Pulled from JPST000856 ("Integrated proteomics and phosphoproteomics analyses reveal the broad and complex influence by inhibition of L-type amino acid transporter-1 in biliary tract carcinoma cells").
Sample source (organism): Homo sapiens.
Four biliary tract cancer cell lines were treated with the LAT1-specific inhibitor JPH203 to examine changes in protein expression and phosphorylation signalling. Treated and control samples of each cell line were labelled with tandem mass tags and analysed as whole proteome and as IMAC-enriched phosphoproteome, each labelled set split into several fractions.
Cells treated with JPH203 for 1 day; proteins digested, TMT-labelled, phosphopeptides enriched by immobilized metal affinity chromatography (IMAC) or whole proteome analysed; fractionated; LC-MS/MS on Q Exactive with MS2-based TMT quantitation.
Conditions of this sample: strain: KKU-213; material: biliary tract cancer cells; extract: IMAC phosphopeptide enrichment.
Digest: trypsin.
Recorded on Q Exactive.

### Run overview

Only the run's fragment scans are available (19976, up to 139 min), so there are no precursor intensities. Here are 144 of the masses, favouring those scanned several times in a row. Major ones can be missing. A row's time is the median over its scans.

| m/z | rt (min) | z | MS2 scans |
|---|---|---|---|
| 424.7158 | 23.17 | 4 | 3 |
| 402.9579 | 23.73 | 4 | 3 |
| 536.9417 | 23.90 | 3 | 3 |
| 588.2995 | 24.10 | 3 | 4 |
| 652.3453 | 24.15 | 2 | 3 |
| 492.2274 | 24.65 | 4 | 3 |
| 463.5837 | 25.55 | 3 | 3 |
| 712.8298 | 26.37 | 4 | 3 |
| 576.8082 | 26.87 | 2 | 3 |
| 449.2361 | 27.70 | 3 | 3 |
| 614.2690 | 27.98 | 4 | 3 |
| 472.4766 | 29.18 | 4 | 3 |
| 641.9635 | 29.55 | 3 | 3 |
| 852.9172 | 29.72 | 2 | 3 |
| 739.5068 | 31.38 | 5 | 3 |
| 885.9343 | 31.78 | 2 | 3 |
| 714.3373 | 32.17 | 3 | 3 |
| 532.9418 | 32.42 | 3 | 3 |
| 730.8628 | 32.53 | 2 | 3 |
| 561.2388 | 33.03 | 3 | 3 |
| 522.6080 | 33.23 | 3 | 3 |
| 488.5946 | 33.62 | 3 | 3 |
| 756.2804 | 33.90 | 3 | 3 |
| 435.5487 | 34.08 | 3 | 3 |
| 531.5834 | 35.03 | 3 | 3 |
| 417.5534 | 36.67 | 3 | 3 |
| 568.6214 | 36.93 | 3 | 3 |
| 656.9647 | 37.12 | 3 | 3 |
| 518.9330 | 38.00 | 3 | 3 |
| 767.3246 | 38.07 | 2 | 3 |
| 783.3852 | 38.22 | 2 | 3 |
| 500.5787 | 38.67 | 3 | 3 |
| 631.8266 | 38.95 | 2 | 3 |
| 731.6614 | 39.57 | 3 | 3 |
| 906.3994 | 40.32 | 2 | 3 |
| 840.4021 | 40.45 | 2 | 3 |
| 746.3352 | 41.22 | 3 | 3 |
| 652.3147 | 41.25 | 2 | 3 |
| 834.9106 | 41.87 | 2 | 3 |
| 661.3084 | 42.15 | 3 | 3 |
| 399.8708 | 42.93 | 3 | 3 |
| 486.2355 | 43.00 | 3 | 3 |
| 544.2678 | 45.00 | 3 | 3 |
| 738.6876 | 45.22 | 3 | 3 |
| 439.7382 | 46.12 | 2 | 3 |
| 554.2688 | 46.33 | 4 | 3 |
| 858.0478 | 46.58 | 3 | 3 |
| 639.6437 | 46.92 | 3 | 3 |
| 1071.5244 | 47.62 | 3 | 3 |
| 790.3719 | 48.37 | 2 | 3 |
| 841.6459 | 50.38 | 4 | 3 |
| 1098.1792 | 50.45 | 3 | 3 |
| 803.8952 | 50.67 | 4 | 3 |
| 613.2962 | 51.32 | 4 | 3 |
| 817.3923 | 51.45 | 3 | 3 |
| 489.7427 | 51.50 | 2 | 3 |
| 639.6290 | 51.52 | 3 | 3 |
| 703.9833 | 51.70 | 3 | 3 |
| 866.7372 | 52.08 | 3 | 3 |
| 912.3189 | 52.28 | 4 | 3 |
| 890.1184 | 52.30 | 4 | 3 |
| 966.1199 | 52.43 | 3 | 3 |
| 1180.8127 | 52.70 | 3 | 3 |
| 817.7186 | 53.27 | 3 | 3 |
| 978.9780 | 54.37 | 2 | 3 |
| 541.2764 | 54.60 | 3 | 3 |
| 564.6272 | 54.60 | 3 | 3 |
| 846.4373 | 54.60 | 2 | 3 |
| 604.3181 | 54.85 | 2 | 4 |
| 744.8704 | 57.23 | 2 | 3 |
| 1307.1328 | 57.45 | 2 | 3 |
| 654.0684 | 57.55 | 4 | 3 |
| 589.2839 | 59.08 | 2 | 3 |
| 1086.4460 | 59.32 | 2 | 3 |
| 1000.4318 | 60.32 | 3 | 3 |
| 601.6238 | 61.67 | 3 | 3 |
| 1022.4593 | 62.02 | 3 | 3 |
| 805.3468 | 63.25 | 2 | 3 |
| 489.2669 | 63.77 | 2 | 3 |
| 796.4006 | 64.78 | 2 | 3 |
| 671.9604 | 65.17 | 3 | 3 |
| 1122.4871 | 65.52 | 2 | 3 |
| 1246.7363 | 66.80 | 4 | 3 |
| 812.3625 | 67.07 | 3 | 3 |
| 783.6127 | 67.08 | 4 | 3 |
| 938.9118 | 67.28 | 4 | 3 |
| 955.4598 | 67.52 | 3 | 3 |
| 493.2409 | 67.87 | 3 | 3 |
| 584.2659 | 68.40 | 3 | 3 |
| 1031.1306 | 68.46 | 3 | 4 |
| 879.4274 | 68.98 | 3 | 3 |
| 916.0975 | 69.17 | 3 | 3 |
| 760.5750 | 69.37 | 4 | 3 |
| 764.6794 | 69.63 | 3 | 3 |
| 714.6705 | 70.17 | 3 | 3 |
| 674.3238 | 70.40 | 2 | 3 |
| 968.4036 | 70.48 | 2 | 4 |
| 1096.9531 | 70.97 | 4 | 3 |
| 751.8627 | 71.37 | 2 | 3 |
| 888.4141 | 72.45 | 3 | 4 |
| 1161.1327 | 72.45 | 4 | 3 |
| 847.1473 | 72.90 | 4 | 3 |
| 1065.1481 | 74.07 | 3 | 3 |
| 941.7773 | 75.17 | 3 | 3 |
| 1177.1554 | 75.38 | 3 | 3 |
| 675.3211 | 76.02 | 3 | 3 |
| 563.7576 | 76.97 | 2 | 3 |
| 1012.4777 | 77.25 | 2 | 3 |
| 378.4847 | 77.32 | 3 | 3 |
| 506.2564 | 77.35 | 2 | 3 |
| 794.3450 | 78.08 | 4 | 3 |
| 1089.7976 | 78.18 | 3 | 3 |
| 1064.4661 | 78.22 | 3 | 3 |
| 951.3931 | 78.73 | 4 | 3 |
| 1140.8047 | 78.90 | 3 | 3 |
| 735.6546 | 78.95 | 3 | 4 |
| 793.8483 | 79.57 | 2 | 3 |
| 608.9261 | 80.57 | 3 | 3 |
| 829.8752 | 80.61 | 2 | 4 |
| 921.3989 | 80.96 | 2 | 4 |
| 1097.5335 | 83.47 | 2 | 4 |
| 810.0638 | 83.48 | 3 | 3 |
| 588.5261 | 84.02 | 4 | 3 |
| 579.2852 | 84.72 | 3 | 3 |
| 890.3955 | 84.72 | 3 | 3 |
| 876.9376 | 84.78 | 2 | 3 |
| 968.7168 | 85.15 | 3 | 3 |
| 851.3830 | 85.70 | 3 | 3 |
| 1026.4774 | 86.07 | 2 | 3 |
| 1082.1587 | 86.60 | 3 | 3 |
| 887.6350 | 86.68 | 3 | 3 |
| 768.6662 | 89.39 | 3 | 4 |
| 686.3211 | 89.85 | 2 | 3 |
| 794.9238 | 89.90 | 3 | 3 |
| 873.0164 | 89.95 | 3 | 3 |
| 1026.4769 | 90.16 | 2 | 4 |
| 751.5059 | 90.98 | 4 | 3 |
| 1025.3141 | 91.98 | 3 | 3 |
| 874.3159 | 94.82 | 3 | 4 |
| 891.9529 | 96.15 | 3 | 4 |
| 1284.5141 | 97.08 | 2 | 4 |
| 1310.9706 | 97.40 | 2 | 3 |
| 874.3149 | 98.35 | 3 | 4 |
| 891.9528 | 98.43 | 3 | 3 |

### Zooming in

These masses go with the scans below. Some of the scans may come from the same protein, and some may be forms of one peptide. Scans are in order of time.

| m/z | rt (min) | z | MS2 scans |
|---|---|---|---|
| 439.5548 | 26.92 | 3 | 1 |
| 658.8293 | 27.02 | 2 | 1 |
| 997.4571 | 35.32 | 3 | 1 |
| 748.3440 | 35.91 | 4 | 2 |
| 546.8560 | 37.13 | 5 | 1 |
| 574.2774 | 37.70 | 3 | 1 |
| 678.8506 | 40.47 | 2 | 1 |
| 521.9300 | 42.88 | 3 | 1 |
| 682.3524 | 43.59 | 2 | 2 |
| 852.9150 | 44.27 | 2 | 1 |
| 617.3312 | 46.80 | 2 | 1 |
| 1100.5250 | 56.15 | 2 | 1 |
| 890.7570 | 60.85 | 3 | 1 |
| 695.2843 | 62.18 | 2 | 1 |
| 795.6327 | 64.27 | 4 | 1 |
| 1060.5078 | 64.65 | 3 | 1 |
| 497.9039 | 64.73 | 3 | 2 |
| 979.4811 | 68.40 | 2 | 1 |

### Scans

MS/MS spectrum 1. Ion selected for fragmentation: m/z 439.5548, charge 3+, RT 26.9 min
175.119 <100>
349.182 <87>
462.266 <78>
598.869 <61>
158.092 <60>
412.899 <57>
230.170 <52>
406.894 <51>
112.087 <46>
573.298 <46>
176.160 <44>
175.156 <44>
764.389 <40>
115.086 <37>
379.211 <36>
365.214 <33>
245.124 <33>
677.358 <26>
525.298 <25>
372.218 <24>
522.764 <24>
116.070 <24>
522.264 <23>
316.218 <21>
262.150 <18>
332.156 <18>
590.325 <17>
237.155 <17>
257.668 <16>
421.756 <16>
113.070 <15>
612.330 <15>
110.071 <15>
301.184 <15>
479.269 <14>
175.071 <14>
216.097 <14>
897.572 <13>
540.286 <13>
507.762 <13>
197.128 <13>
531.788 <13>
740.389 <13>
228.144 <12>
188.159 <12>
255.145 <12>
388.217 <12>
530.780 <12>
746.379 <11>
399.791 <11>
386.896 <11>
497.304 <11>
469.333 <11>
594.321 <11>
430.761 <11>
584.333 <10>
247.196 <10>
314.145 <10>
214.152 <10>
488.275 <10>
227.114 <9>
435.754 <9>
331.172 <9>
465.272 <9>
Likeliest peptide: [+229.1629]-S[+79.9663]RSSQLSSR
Reliability: 0.85
Competing matches: [+229.1629]-SRS[+79.9663]SQLSSR (0.10)
Localization is not certain.
Source protein: Inner centromere protein (INCENP, Q9NQS7)
Peak assignments (first sequence):
y1: 175.12
y3: 349.18
y4: 462.27
y1-NH3: 158.09
tag ion: 230.17
p-H3PO4³⁺: 406.89
R-NH3 immonium: 112.09
y5-NH3: 573.30
y7: 764.39
b5-H3PO4²⁺: 379.21
y2-NH3: 245.12
y6: 677.36
y2: 262.15
y3-NH3: 332.16
y5: 590.33
b7-H3PO4²⁺: 479.27
int. SS: 175.07
int. SQ: 216.10
y7-H2O: 746.38
b6-H3PO4²⁺: 435.75
y3-H2O: 331.17

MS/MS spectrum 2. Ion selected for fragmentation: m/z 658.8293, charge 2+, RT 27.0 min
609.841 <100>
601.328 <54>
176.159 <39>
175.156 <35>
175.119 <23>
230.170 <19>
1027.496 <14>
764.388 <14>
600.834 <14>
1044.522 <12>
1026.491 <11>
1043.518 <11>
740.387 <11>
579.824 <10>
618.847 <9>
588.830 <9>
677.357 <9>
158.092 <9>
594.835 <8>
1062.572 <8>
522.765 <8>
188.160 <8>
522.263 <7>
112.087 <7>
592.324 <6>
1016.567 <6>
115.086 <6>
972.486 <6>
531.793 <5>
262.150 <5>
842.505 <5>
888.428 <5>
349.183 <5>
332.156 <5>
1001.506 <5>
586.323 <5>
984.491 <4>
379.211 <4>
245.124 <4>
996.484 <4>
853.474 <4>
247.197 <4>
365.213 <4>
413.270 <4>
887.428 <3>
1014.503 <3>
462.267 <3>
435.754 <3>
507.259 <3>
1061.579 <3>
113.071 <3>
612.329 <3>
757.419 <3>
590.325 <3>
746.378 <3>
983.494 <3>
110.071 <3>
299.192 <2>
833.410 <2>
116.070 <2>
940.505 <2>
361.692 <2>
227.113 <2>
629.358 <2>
The same neutral mass as scan 1, at another charge and at about the same time. Recurring here: scan 1's y1, y2, y3, y4, y5, y6 and y7.
Likeliest peptide: [+229.1629]-S[+79.9663]RSSQLSSR
Reliability: 0.98
Source protein: Inner centromere protein (INCENP, Q9NQS7)
Peak assignments:
p-H3PO4²⁺: 609.84
y1: 175.12
tag ion: 230.17
y7: 764.39
y6: 677.36
y1-NH3: 158.09
R-NH3 immonium: 112.09
y2: 262.15
y3: 349.18
y3-NH3: 332.16
b5-H3PO4²⁺: 379.21
y2-NH3: 245.12
y4: 462.27
b6-H3PO4²⁺: 435.75
b5-H3PO4: 757.42
y5: 590.33
y7-H2O: 746.38
b4-H3PO4: 629.36

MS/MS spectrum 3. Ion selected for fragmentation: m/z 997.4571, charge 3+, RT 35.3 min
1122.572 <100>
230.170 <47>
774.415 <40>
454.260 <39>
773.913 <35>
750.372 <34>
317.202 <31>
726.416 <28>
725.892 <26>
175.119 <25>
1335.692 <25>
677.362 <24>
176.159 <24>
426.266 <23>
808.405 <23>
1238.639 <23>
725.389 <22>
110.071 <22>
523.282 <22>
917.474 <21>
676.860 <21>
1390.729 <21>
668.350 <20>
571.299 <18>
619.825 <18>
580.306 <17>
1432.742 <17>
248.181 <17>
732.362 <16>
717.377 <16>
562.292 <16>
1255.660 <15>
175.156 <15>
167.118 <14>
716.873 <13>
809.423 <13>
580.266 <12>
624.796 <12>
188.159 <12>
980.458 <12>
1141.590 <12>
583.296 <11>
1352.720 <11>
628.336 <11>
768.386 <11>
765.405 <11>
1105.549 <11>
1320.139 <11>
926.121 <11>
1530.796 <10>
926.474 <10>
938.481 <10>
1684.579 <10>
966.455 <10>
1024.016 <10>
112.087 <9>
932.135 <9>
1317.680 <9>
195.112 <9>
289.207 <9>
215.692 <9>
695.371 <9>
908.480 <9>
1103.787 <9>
Likeliest peptide: [+229.1629]-SHSGTS[+79.9663]PDNT[+79.9663]APPPPPPRPQPSHSR
Reliability: 0.55
Competing matches: [+229.1629]-SHS[+79.9663]GTSPDNT[+79.9663]APPPPPPRPQPSHSR (0.25); [+229.1629]-SHSGT[+79.9663]SPDNT[+79.9663]APPPPPPRPQPSHSR (0.15)
Localization is not certain.
Source protein: RalBP1-associated Eps domain-containing protein 1 (REPS1, Q96D71)
Peak assignments (first sequence):
tag ion: 230.17
y14²⁺ isotope: 774.42
b2: 454.26
y14²⁺: 773.91
b1: 317.20
y13²⁺ isotope: 725.89
y1: 175.12
y12-NH3: 1335.69
y12²⁺ isotope: 677.36
a2: 426.27
y7: 808.41
y11-NH3: 1238.64
y13²⁺: 725.39
H immonium: 110.07
b3-H2O: 523.28
y12²⁺: 676.86
y12-NH3²⁺: 668.35
y10-NH3²⁺: 571.30
y11-NH3²⁺: 619.83
b4-H2O: 580.31
y13-NH3: 1432.74
y13-NH3²⁺ isotope: 717.38
y11: 1255.66
int. PP-CO: 167.12
y13-NH3²⁺: 716.87
b8-H3PO4: 980.46
y10-NH3: 1141.59
y5: 583.30
y12: 1352.72
y11²⁺: 628.34
b6-H3PO4: 768.39
y14-NH3²⁺: 765.41
R-NH3 immonium: 112.09
int. PP: 195.11
a1: 289.21

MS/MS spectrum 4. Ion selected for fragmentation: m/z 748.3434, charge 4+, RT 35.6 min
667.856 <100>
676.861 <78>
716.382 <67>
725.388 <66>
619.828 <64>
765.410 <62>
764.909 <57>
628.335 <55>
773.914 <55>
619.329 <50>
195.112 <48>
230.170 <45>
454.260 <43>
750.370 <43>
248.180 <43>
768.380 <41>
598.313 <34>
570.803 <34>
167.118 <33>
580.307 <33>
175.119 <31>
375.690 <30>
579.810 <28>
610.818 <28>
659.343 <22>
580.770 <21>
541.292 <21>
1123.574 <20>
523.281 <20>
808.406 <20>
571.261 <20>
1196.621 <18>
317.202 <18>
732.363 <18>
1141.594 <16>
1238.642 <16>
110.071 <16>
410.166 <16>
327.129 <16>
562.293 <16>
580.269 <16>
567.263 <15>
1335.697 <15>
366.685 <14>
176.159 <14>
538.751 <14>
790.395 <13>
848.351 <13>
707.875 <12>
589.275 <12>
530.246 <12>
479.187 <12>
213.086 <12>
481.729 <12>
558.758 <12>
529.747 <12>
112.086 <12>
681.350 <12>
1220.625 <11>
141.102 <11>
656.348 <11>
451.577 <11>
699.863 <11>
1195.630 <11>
Likeliest peptide: [+229.1629]-SHSGTS[+79.9663]PDNT[+79.9663]APPPPPPRPQPSHSR
Reliability: 0.55
Competing matches: [+229.1629]-SHSGT[+79.9663]S[+79.9663]PDNTAPPPPPPRPQPSHSR (0.30); [+229.1629]-SHSGT[+79.9663]SPDNT[+79.9663]APPPPPPRPQPSHSR (0.10)
Localization is not certain.
Source protein: RalBP1-associated Eps domain-containing protein 1 (REPS1, Q96D71)
Peak assignments (first sequence):
y12-H2O²⁺: 667.86
y12²⁺: 676.86
y13-H2O²⁺: 716.38
y13²⁺: 725.39
y11-NH3²⁺: 619.83
y14-H2O²⁺ isotope: 765.41
y14-H2O²⁺: 764.91
y11²⁺: 628.34
y14²⁺: 773.91
y11-H2O²⁺: 619.33
int. PP: 195.11
tag ion: 230.17
b2: 454.26
b6-H3PO4: 768.38
b4: 598.31
y10-H2O²⁺: 570.80
int. PP-CO: 167.12
b4-H2O: 580.31
y1: 175.12
y10²⁺: 579.81
b3: 541.29
b3-H2O: 523.28
y7: 808.41
b1: 317.20
y10-NH3: 1141.59
y11-NH3: 1238.64
H immonium: 110.07
int. PDN: 327.13
y12-NH3: 1335.70
y7-H2O: 790.40
b6-H2O: 848.35
int. PD: 213.09
R-NH3 immonium: 112.09
b5-H2O: 681.35
y12³⁺: 451.58

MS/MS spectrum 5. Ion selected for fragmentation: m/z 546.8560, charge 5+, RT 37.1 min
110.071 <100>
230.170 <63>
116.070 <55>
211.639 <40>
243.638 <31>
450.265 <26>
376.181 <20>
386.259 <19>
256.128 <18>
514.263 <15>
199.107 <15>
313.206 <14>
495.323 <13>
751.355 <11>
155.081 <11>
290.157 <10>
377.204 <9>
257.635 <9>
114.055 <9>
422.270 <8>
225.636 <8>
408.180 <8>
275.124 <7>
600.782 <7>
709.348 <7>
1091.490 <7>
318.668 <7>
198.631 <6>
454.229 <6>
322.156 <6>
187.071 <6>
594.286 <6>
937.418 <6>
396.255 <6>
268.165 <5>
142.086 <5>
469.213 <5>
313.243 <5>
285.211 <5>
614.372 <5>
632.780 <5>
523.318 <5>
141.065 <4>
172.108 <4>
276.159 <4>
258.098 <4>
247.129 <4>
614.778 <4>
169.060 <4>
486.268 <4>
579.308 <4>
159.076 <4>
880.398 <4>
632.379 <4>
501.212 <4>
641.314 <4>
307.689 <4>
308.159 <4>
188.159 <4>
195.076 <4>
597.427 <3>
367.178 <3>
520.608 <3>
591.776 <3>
Likeliest peptide: [+229.1629]-M[+15.9949]HEGDEGPGHHHK[+229.1629]PGLGEGT[+79.9663]P
Reliability: 0.90
Source protein: Protein S100-A9 (S100A9, P06702)
Peak assignments:
H immonium: 110.07
tag ion: 230.17
y1: 116.07
b2-CH4SO: 450.27
y3-H3PO4: 256.13
b2: 514.26
y2-H3PO4: 199.11
b5-CH4SO: 751.36
b1: 377.20
b2²⁺: 257.64
b5²⁺: 408.18
y8-H3PO4: 709.35
b9-CH4SO: 1091.49
int. PGLGE: 454.23
b3²⁺: 322.16
b7-CH4SO: 937.42
int. PGL: 268.17
a2: 486.27
b3-CH4SO: 579.31
b6-CH4SO: 880.40
int. HHK[+229.1629]: 632.38
b7²⁺: 501.21

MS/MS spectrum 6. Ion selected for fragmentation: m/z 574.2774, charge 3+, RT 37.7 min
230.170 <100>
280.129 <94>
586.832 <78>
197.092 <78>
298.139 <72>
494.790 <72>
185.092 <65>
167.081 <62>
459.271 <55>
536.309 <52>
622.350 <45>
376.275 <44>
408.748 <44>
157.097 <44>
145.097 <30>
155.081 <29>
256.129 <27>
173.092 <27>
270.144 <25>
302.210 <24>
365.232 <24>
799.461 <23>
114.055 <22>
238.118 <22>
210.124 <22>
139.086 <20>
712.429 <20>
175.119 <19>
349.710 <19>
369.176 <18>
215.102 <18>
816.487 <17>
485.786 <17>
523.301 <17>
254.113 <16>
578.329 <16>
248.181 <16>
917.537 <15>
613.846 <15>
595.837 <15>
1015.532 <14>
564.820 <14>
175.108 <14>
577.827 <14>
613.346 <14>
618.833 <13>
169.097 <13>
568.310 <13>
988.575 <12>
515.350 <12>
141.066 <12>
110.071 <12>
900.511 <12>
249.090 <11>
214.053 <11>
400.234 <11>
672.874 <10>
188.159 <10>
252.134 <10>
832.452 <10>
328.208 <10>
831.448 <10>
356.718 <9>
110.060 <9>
Likeliest peptide: [+42.0106]-ATTATM[+15.9949]ATSGS[+79.9663]ARK[+229.1629]
Reliability: 0.90
Competing matches: [+42.0106]-ATTATM[+15.9949]ATS[+79.9663]GSARK[+229.1629] (0.05)
Localization is not certain.
Source protein: Eukaryotic initiation factor 4A-III (EIF4A3, P38919)
Peak assignments (first sequence):
tag ion: 230.17
b2-H2O: 197.09
b3-H2O: 298.14
y8-H3PO4²⁺: 494.79
y7-H3PO4²⁺: 459.27
y1: 376.28
y6-H3PO4²⁺: 408.75
y3²⁺: 302.21
y5-H3PO4²⁺: 365.23
b1: 114.06
b4-H2O: 369.18
b2: 215.10
y6-H3PO4: 816.49
y7-H3PO4: 917.54
y10-H3PO4²⁺: 618.83
y9-H3PO4²⁺: 568.31
y8-H3PO4: 988.58
y2-NH3: 515.35

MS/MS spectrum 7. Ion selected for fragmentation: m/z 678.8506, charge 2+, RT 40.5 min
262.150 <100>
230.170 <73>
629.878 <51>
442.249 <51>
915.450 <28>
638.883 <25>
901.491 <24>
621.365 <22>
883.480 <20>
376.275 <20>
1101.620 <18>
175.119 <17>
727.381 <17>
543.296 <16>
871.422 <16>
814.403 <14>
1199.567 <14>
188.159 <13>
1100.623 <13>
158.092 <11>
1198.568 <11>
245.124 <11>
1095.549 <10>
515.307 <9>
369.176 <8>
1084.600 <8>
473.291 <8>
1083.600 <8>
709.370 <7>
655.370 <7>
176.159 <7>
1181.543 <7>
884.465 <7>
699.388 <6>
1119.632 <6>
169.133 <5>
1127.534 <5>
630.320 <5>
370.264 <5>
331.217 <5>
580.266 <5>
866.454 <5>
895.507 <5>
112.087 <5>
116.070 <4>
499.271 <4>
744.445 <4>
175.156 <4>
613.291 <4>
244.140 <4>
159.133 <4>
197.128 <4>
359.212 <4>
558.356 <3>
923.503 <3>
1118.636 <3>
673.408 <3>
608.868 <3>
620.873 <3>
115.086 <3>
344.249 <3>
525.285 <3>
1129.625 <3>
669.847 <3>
Likeliest peptide: [+229.1629]-PDTPSPVGDSR
Reliability: 0.99
Source protein: Stromal interaction molecule 1 (STIM1, Q13586)
Peak assignments:
y2: 262.15
tag ion: 230.17
b2: 442.25
y9: 915.45
y1: 175.12
b5: 727.38
b3: 543.30
y8: 814.40
y1-NH3: 158.09
y2-NH3: 245.12
b9: 1095.55
int. PVGD: 369.18
b5-H2O: 709.37
a5: 699.39
y6: 630.32
a7: 895.51
R-NH3 immonium: 112.09
y6-NH3: 613.29
y2-H2O: 244.14
b7: 923.50
b3-H2O: 525.29
p-H2O²⁺: 669.85

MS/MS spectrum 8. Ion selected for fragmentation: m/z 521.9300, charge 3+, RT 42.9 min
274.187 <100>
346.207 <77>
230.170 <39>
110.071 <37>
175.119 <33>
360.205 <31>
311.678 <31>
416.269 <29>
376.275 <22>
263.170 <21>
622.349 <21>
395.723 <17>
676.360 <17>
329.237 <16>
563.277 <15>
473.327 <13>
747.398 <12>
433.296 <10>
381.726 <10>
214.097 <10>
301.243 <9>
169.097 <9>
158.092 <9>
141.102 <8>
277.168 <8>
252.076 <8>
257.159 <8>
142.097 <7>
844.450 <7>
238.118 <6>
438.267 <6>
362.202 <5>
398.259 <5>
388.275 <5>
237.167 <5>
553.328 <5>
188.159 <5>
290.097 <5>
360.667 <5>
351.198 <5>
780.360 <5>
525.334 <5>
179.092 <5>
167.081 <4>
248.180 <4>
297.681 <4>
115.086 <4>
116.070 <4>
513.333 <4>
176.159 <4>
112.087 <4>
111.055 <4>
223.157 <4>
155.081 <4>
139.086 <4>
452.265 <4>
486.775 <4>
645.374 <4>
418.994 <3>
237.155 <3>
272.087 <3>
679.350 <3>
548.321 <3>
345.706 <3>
Likeliest peptide: [+229.1629]-VSHS[+79.9663]PALSSDVR
Reliability: 0.99
Source protein: AT-rich interactive domain-containing protein 2 (ARID2, Q68CP9)
Peak assignments:
y2: 274.19
tag ion: 230.17
H immonium: 110.07
y1: 175.12
b5-H3PO4²⁺: 360.21
b4-H3PO4²⁺: 311.68
b2: 416.27
b4-H3PO4: 622.35
b6-H3PO4²⁺: 395.72
y6: 676.36
b1: 329.24
y5: 563.28
y7: 747.40
a1: 301.24
int. PA: 169.10
y1-NH3: 158.09
int. PA-CO: 141.10
b3²⁺: 277.17
y2-NH3: 257.16
y8: 844.45
b2-H2O: 398.26
a2: 388.28
b3: 553.33
int. SSD: 290.10
b4²⁺: 360.67
a3: 525.33
R-NH3 immonium: 112.09
b7-H3PO4²⁺: 452.27
int. SSD-H2O: 272.09

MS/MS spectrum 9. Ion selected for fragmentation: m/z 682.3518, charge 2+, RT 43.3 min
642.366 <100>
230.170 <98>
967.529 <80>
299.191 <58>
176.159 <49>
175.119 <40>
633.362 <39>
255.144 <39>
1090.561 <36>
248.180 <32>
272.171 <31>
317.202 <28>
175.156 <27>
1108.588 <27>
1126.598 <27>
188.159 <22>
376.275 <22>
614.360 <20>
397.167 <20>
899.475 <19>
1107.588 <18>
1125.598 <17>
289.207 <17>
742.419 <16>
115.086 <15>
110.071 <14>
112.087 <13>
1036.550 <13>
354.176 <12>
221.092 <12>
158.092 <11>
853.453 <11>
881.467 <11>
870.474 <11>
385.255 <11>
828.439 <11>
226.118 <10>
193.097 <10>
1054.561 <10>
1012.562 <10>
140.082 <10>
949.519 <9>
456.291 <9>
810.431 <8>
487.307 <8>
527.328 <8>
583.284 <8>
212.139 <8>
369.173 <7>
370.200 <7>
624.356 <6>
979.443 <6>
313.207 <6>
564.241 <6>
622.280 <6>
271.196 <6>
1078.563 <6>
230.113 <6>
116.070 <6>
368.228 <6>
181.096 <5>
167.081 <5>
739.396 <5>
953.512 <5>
Likeliest peptide: [+229.1629]-S[+79.9663]PQQSAALPR
Reliability: 0.99
Source protein: Condensin-2 complex subunit H2 (NCAPH2, Q6IBW4)
Peak assignments:
tag ion: 230.17
y9: 967.53
y1: 175.12
p-H3PO4²⁺: 633.36
y2-NH3: 255.14
y2: 272.17
y6: 614.36
b1: 397.17
y7: 742.42
R-NH3 immonium: 112.09
int. PQQ: 354.18
y1-NH3: 158.09
y8-NH3: 853.45
b7-H3PO4: 881.47
y8: 870.47
y3: 385.26
y9-H2O: 949.52
y4: 456.29
b6-H3PO4: 810.43
y5: 527.33
int. PQQSAA: 583.28
a1: 369.17
b7: 979.44
b3: 622.28
int. SAA: 230.11
y3-NH3: 368.23
b5-H3PO4: 739.40

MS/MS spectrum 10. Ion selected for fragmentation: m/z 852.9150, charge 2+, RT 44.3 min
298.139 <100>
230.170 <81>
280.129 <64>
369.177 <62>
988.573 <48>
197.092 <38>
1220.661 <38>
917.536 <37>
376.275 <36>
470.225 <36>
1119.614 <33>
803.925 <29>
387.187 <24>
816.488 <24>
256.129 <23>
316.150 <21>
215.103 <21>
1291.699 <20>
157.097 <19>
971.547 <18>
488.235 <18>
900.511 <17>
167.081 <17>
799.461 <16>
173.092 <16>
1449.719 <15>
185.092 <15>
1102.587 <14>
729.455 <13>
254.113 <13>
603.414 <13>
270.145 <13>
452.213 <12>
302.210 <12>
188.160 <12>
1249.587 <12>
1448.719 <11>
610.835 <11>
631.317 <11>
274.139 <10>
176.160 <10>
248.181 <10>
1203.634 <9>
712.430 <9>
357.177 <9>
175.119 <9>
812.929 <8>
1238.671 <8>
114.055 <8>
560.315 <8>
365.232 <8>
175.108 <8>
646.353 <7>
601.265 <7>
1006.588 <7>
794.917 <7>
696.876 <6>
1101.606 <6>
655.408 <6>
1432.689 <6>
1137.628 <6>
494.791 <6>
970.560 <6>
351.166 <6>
Against scan 6, the neutral mass is about 15.99 Da lighter. Shared peaks include that scan's b1, b2 and y1.
Likeliest peptide: [+42.0106]-ATTATMATSGS[+79.9663]ARK[+229.1629]
Reliability: 0.98
Source protein: Eukaryotic initiation factor 4A-III (EIF4A3, P38919)
Peak assignments:
b3-H2O: 298.14
tag ion: 230.17
b4-H2O: 369.18
y8-H3PO4: 988.57
b2-H2O: 197.09
y10-H3PO4: 1220.66
y7-H3PO4: 917.54
y1: 376.28
b5-H2O: 470.23
y9-H3PO4: 1119.61
p-H3PO4²⁺: 803.93
b4: 387.19
y6-H3PO4: 816.49
int. TTA-H2O: 256.13
b3: 316.15
b2: 215.10
y11-H3PO4: 1291.70
b5: 488.24
int. TA: 173.09
y5-H3PO4: 729.46
y3: 603.41
y10-H3PO4²⁺: 610.84
int. TTA: 274.14
b1: 114.06
y9-H3PO4²⁺: 560.32
y11-H3PO4²⁺: 646.35
b6-H2O: 601.27
y12-H3PO4²⁺: 696.88
y8-H3PO4²⁺: 494.79

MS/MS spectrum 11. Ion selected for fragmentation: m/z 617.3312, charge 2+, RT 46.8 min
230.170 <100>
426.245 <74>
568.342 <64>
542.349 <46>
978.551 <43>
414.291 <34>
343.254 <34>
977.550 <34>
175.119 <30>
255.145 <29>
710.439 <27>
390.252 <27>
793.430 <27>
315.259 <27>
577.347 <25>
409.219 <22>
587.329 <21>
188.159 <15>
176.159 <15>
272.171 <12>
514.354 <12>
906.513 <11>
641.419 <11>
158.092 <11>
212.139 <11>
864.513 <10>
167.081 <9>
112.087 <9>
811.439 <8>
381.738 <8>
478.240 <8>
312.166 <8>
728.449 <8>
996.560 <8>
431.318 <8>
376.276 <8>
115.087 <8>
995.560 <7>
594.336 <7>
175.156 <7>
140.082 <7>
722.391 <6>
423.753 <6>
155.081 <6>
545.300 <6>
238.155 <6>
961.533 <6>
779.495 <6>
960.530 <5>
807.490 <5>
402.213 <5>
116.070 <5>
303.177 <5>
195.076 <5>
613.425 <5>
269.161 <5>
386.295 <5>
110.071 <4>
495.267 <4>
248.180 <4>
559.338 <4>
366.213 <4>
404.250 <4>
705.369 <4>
Likeliest peptide: [+229.1629]-IAQVS[+79.9663]PGPR
Reliability: 0.99
Source protein: Inner centromere protein (INCENP, Q9NQS7)
Peak assignments:
tag ion: 230.17
y4: 426.25
p-H3PO4²⁺: 568.34
b3: 542.35
b2: 414.29
b1: 343.25
y1: 175.12
y2-NH3: 255.15
b5-H3PO4: 710.44
y8-H3PO4: 793.43
a1: 315.26
y4-NH3: 409.22
y2: 272.17
a3: 514.35
b4: 641.42
y1-NH3: 158.09
b7-H3PO4: 864.51
R-NH3 immonium: 112.09
y3-NH3: 312.17
y6-H3PO4: 594.34
y7-H3PO4: 722.39
int. PG: 155.08
b6-H3PO4: 807.49
a4: 613.43
a2: 386.30
y5-H3PO4: 495.27

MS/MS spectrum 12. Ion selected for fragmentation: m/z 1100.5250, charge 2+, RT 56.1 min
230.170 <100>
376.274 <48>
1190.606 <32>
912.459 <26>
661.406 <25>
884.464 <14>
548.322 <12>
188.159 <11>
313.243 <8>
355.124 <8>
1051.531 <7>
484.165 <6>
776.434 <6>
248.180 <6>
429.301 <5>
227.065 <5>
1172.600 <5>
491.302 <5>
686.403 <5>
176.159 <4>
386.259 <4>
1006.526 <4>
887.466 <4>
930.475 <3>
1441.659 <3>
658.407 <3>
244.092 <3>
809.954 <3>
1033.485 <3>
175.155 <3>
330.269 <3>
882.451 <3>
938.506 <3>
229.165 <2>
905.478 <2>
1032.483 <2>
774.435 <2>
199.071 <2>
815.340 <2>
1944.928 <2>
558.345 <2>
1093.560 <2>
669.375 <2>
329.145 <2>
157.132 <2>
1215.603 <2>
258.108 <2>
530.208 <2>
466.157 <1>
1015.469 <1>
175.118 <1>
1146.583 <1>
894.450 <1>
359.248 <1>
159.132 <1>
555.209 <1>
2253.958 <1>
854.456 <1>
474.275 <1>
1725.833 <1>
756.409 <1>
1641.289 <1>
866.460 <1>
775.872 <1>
Likeliest peptide: [+42.0106]-S[+79.9663]DQEAK[+229.1629]PSTEDLGDK[+229.1629]
Reliability: 0.99
Source protein: Small ubiquitin-related modifier 1 (SUMO1, P63165)
Peak assignments:
tag ion: 230.17
y1: 376.27
y9: 1190.61
b6-H3PO4: 912.46
y4: 661.41
y3: 548.32
b3-H3PO4: 355.12
p-H3PO4²⁺: 1051.53
b4-H3PO4: 484.17
y5: 776.43
int. AK[+229.1629]: 429.30
b2-H3PO4: 227.07
y9-H2O: 1172.60
y2: 491.30
int. QEAK[+229.1629]: 686.40
y7: 1006.53
y6-H2O: 887.47
b11-H3PO4: 1441.66
int. DQ: 244.09
y11²⁺: 809.95
y13²⁺: 938.51
y6: 905.48
y10²⁺: 774.44
int. EAK[+229.1629]: 558.35
y8: 1093.56
int. QEA: 329.15
int. QE: 258.11
int. PSTED: 530.21
y1-NH3: 359.25
b5-H3PO4: 555.21
y2-NH3: 474.28

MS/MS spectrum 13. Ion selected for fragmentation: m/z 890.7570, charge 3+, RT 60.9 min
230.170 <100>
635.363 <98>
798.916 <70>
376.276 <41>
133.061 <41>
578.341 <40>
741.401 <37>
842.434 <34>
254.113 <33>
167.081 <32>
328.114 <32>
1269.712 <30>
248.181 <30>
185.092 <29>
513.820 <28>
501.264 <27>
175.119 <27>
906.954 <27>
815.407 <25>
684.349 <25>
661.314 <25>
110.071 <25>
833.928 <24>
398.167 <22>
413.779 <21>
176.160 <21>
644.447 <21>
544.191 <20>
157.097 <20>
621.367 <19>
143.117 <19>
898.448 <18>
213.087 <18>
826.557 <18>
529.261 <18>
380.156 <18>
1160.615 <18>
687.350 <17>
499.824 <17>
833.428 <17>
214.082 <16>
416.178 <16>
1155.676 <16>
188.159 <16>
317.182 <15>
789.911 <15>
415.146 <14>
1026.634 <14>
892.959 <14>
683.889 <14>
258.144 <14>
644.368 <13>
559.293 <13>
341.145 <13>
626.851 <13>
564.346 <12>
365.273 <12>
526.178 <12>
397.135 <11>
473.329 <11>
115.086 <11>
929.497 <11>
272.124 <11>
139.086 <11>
Likeliest peptide: [+229.1629]-GK[+229.1629]LS[+79.9663]AEENPDDSEVPSSSGIN
Reliability: 0.85
Competing matches: something unlisted (0.15)
Source protein: General transcription factor 3C polypeptide 3 (GTF3C3, Q9Y5Q9)
Peak assignments:
tag ion: 230.17
b8-H3PO4²⁺: 635.36
b11-H3PO4²⁺: 798.92
y1: 133.06
b7-H3PO4²⁺: 578.34
b10-H3PO4²⁺: 741.40
b12-H3PO4²⁺: 842.43
int. PSS-H2O: 254.11
int. PDD: 328.11
b8-H3PO4: 1269.71
b6-H3PO4²⁺: 513.82
b13-H3PO4²⁺: 906.95
b8²⁺: 684.35
y7: 661.31
b4-H3PO4²⁺: 413.78
b2: 644.45
int. PDDSE: 544.19
b4-H3PO4: 826.56
int. PSSSGI: 529.26
int. PSSSG: 416.18
b7-H3PO4: 1155.68
int. PDDS: 415.15
b6-H3PO4: 1026.63
b9-H3PO4²⁺: 683.89
int. SGI: 258.14
int. ENP: 341.15
int. PSS: 272.12

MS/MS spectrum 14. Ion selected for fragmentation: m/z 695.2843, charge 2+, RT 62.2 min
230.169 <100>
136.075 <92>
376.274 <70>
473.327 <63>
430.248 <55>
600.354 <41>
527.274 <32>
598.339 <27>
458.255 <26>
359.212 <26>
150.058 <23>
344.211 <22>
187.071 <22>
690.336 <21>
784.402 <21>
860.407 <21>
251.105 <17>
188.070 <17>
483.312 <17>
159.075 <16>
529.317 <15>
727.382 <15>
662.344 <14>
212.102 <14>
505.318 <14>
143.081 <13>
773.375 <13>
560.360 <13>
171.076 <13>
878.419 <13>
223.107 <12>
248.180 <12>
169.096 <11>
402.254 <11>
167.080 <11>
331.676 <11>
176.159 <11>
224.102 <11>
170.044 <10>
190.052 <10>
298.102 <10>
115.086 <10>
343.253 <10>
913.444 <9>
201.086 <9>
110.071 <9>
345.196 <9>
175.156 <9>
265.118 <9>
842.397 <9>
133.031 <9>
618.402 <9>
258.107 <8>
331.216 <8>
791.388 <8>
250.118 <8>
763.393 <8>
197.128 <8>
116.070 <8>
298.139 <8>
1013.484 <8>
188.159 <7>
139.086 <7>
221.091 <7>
Likeliest peptide: [+229.1629]-NNS[+79.9663]YTSYTM
Reliability: 0.85
Competing matches: [+229.1629]-NNSYT[+79.9663]SYTM (0.10); [+229.1629]-NNSYTS[+79.9663]YTM (0.05)
Localization is not certain.
Source protein: Sodium-dependent phosphate transporter 1 (SLC20A1, Q8WUM9)
Peak assignments (first sequence):
tag ion: 230.17
Y immonium: 136.08
b3-H3PO4: 527.27
b2: 458.26
y1: 150.06
b1: 344.21
b4-H3PO4: 690.34
y2: 251.11
b6-H3PO4: 878.42
b5-H3PO4: 791.39

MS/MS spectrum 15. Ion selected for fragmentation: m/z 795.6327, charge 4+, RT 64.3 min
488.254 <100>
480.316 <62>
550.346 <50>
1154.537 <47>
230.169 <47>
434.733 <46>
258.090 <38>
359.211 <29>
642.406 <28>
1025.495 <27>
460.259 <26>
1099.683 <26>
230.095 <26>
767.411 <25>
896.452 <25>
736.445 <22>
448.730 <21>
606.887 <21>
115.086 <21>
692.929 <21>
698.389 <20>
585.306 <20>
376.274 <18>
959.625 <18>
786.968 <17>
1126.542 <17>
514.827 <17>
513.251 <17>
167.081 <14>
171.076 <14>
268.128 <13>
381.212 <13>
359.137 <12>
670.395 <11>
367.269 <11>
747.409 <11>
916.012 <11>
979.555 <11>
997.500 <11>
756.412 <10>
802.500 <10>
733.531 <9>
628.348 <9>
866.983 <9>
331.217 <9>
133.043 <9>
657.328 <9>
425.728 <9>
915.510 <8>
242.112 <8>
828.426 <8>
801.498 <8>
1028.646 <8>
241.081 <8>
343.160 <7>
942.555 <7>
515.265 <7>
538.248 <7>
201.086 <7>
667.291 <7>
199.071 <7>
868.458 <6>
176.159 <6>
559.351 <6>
Likeliest peptide: [+229.1629]-EEPLS[+79.9663]EEEPC[+57.0215]TSTAIAS[+79.9663]PEK[+229.1629]K[+229.1629]
Reliability: 0.99
Source protein: Nucleolar protein 58 (NOP58, Q9Y2X3)
Peak assignments:
b2: 488.25
y4²⁺: 480.32
y6-H3PO4²⁺: 550.35
b8-H3PO4: 1154.54
tag ion: 230.17
int. PC[+57.0215]: 258.09
b1: 359.21
y8-H3PO4²⁺: 642.41
b7-H3PO4: 1025.50
a2: 460.26
y6-H3PO4: 1099.68
int. PC[+57.0215]-CO: 230.10
b5-H3PO4: 767.41
b6-H3PO4: 896.45
y10-H3PO4²⁺: 736.45
y7-H3PO4²⁺: 606.89
y9-H3PO4²⁺: 692.93
b4: 698.39
b3: 585.31
y1: 376.27
y4: 959.63
y11-H3PO4²⁺: 786.97
y5-H3PO4²⁺: 514.83
int. PC[+57.0215]T: 359.14
a4: 670.40
y2²⁺: 367.27
y13-H3PO4²⁺ isotope: 916.01
y2: 733.53
y12-H3PO4²⁺: 866.98
a1: 331.22
C(cam) immonium: 133.04
y13-H3PO4²⁺: 915.51
y5-H3PO4: 1028.65

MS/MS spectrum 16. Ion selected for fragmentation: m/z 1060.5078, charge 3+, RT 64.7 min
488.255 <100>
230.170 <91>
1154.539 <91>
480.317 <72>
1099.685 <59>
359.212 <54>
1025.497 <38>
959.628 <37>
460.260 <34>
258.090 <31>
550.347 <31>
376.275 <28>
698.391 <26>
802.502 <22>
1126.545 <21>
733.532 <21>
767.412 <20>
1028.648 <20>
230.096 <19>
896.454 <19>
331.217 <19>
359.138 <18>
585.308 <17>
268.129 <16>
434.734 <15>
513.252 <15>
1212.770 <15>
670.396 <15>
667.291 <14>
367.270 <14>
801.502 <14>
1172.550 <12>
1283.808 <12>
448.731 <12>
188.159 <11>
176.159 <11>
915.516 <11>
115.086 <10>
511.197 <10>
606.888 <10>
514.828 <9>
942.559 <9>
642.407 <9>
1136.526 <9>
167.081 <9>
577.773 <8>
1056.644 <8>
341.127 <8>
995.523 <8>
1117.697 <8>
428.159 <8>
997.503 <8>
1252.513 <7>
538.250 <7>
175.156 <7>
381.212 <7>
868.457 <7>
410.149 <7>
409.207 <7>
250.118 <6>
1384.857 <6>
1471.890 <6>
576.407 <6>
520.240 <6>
The same neutral mass as scan 15, at another charge and at about the same time. Recurring here: that scan's b2, b3, b4, y1, y2, y2²⁺, y4 and y4²⁺.
Likeliest peptide: [+229.1629]-EEPLS[+79.9663]EEEPC[+57.0215]TSTAIAS[+79.9663]PEK[+229.1629]K[+229.1629]
Reliability: 0.99
Source protein: Nucleolar protein 58 (NOP58, Q9Y2X3)
Peak assignments:
b2: 488.26
tag ion: 230.17
b8-H3PO4: 1154.54
y4²⁺: 480.32
y6-H3PO4: 1099.69
b1: 359.21
b7-H3PO4: 1025.50
y4: 959.63
a2: 460.26
int. PC[+57.0215]: 258.09
y6-H3PO4²⁺: 550.35
y1: 376.28
b4: 698.39
y2: 733.53
b5-H3PO4: 767.41
y5-H3PO4: 1028.65
int. PC[+57.0215]-CO: 230.10
b6-H3PO4: 896.45
a1: 331.22
int. PC[+57.0215]T: 359.14
b3: 585.31
y7-H3PO4: 1212.77
a4: 670.40
y2²⁺: 367.27
y8-H3PO4: 1283.81
y13-H3PO4²⁺: 915.52
y7-H3PO4²⁺: 606.89
y5-H3PO4²⁺: 514.83
y8-H3PO4²⁺: 642.41
int. PC[+57.0215]T-H2O: 341.13
b8: 1252.51
y9-H3PO4: 1384.86
y10-H3PO4: 1471.89

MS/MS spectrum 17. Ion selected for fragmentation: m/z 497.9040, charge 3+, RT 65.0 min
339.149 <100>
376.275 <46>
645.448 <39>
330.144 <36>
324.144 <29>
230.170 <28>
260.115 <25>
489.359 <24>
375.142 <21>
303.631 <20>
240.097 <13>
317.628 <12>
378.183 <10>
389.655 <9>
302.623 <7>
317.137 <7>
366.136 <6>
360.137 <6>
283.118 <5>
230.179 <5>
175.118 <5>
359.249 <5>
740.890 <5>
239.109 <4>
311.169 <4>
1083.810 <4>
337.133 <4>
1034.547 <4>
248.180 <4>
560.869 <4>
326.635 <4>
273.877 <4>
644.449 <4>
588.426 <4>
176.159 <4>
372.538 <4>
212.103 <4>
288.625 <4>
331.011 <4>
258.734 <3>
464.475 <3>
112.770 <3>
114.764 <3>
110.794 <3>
Likeliest peptide: no reliable match

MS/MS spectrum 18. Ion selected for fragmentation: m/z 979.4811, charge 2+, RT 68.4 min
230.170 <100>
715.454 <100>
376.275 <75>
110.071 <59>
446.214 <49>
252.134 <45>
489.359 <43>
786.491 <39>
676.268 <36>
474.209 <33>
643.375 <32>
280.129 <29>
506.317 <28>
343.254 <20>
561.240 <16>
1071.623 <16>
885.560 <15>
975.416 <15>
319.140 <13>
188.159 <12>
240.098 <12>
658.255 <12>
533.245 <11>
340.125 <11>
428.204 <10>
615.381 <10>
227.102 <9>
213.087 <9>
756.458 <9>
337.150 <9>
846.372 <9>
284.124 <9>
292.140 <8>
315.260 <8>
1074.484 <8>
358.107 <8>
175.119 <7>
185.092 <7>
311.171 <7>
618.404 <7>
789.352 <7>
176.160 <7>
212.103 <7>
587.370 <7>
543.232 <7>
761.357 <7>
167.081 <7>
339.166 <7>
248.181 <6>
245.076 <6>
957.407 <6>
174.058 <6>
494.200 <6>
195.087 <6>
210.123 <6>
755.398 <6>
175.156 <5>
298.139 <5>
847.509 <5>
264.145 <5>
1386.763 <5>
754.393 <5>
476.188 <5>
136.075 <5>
Likeliest peptide: [+42.0106]-AS[+79.9663]PGHSDLGEVAPEIK[+229.1629]
Reliability: 0.98
Source protein: Isoform 2 of Up-regulator of cell proliferation (URGCP, Q8TCY9-2)
Peak assignments:
tag ion: 230.17
y4: 715.45
y1: 376.28
H immonium: 110.07
y2: 489.36
y5: 786.49
b7-H3PO4: 676.27
b5-H3PO4: 474.21
b3-H3PO4: 280.13
b6-H3PO4: 561.24
y8: 1071.62
y6: 885.56
b10-H3PO4: 975.42
int. HSD: 340.13
int. PE: 227.10
b4-H3PO4: 337.15
b9-H3PO4: 846.37
int. PGH: 292.14
b11-H3PO4: 1074.48
y3: 618.40
b8-H3PO4: 789.35
int. PGHSD: 494.20
int. GH: 195.09
int. APE: 298.14
y11: 1386.76

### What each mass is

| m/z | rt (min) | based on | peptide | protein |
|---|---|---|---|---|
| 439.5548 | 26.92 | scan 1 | [+229.1629]-S[+79.9663]RSSQLSSR (site uncertain) | INCENP |
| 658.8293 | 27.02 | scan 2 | [+229.1629]-S[+79.9663]RSSQLSSR | INCENP |
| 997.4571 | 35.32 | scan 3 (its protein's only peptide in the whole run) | [+229.1629]-SHSGTS[+79.9663]PDNT[+79.9663]APPPPPPRPQPSHSR (site uncertain) | REPS1 (rests on one peptide) |
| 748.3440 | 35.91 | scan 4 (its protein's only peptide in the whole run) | [+229.1629]-SHSGTS[+79.9663]PDNT[+79.9663]APPPPPPRPQPSHSR (site uncertain) | REPS1 (rests on one peptide) |
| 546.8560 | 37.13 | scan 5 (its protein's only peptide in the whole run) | [+229.1629]-M[+15.9949]HEGDEGPGHHHK[+229.1629]PGLGEGT[+79.9663]P | S100A9 (rests on one peptide) |
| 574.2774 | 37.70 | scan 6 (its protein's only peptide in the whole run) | [+42.0106]-ATTATM[+15.9949]ATSGS[+79.9663]ARK[+229.1629] (site uncertain) | EIF4A3 (rests on one peptide) |
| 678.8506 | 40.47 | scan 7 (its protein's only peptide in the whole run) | [+229.1629]-PDTPSPVGDSR | STIM1 (rests on one peptide) |
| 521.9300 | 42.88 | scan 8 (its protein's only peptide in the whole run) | [+229.1629]-VSHS[+79.9663]PALSSDVR | ARID2 (rests on one peptide) |
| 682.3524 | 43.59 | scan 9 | [+229.1629]-S[+79.9663]PQQSAALPR | NCAPH2 |
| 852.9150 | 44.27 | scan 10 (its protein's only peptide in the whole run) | [+42.0106]-ATTATMATSGS[+79.9663]ARK[+229.1629] | EIF4A3 (rests on one peptide) |
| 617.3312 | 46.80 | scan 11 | [+229.1629]-IAQVS[+79.9663]PGPR | INCENP |
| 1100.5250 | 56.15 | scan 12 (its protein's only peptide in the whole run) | [+42.0106]-S[+79.9663]DQEAK[+229.1629]PSTEDLGDK[+229.1629] | SUMO1 (rests on one peptide) |
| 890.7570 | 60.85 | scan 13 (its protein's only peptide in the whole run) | [+229.1629]-GK[+229.1629]LS[+79.9663]AEENPDDSEVPSSSGIN | GTF3C3 (rests on one peptide) |
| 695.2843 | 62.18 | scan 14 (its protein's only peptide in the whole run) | [+229.1629]-NNS[+79.9663]YTSYTM (site uncertain) | SLC20A1 (rests on one peptide) |
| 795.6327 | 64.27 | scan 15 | [+229.1629]-EEPLS[+79.9663]EEEPC[+57.0215]TSTAIAS[+79.9663]PEK[+229.1629]K[+229.1629] | NOP58 |
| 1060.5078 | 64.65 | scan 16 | [+229.1629]-EEPLS[+79.9663]EEEPC[+57.0215]TSTAIAS[+79.9663]PEK[+229.1629]K[+229.1629] | NOP58 |
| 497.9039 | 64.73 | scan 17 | no label | - |
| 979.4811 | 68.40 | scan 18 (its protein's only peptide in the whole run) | [+42.0106]-AS[+79.9663]PGHSDLGEVAPEIK[+229.1629] | URGCP (rests on one peptide) |

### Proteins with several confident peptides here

- Scans 1, 2 and 11: 2 peptides of Inner centromere protein (INCENP, Q9NQS7). These scans cover residues 91-99 and 259-267 of its 918 residues.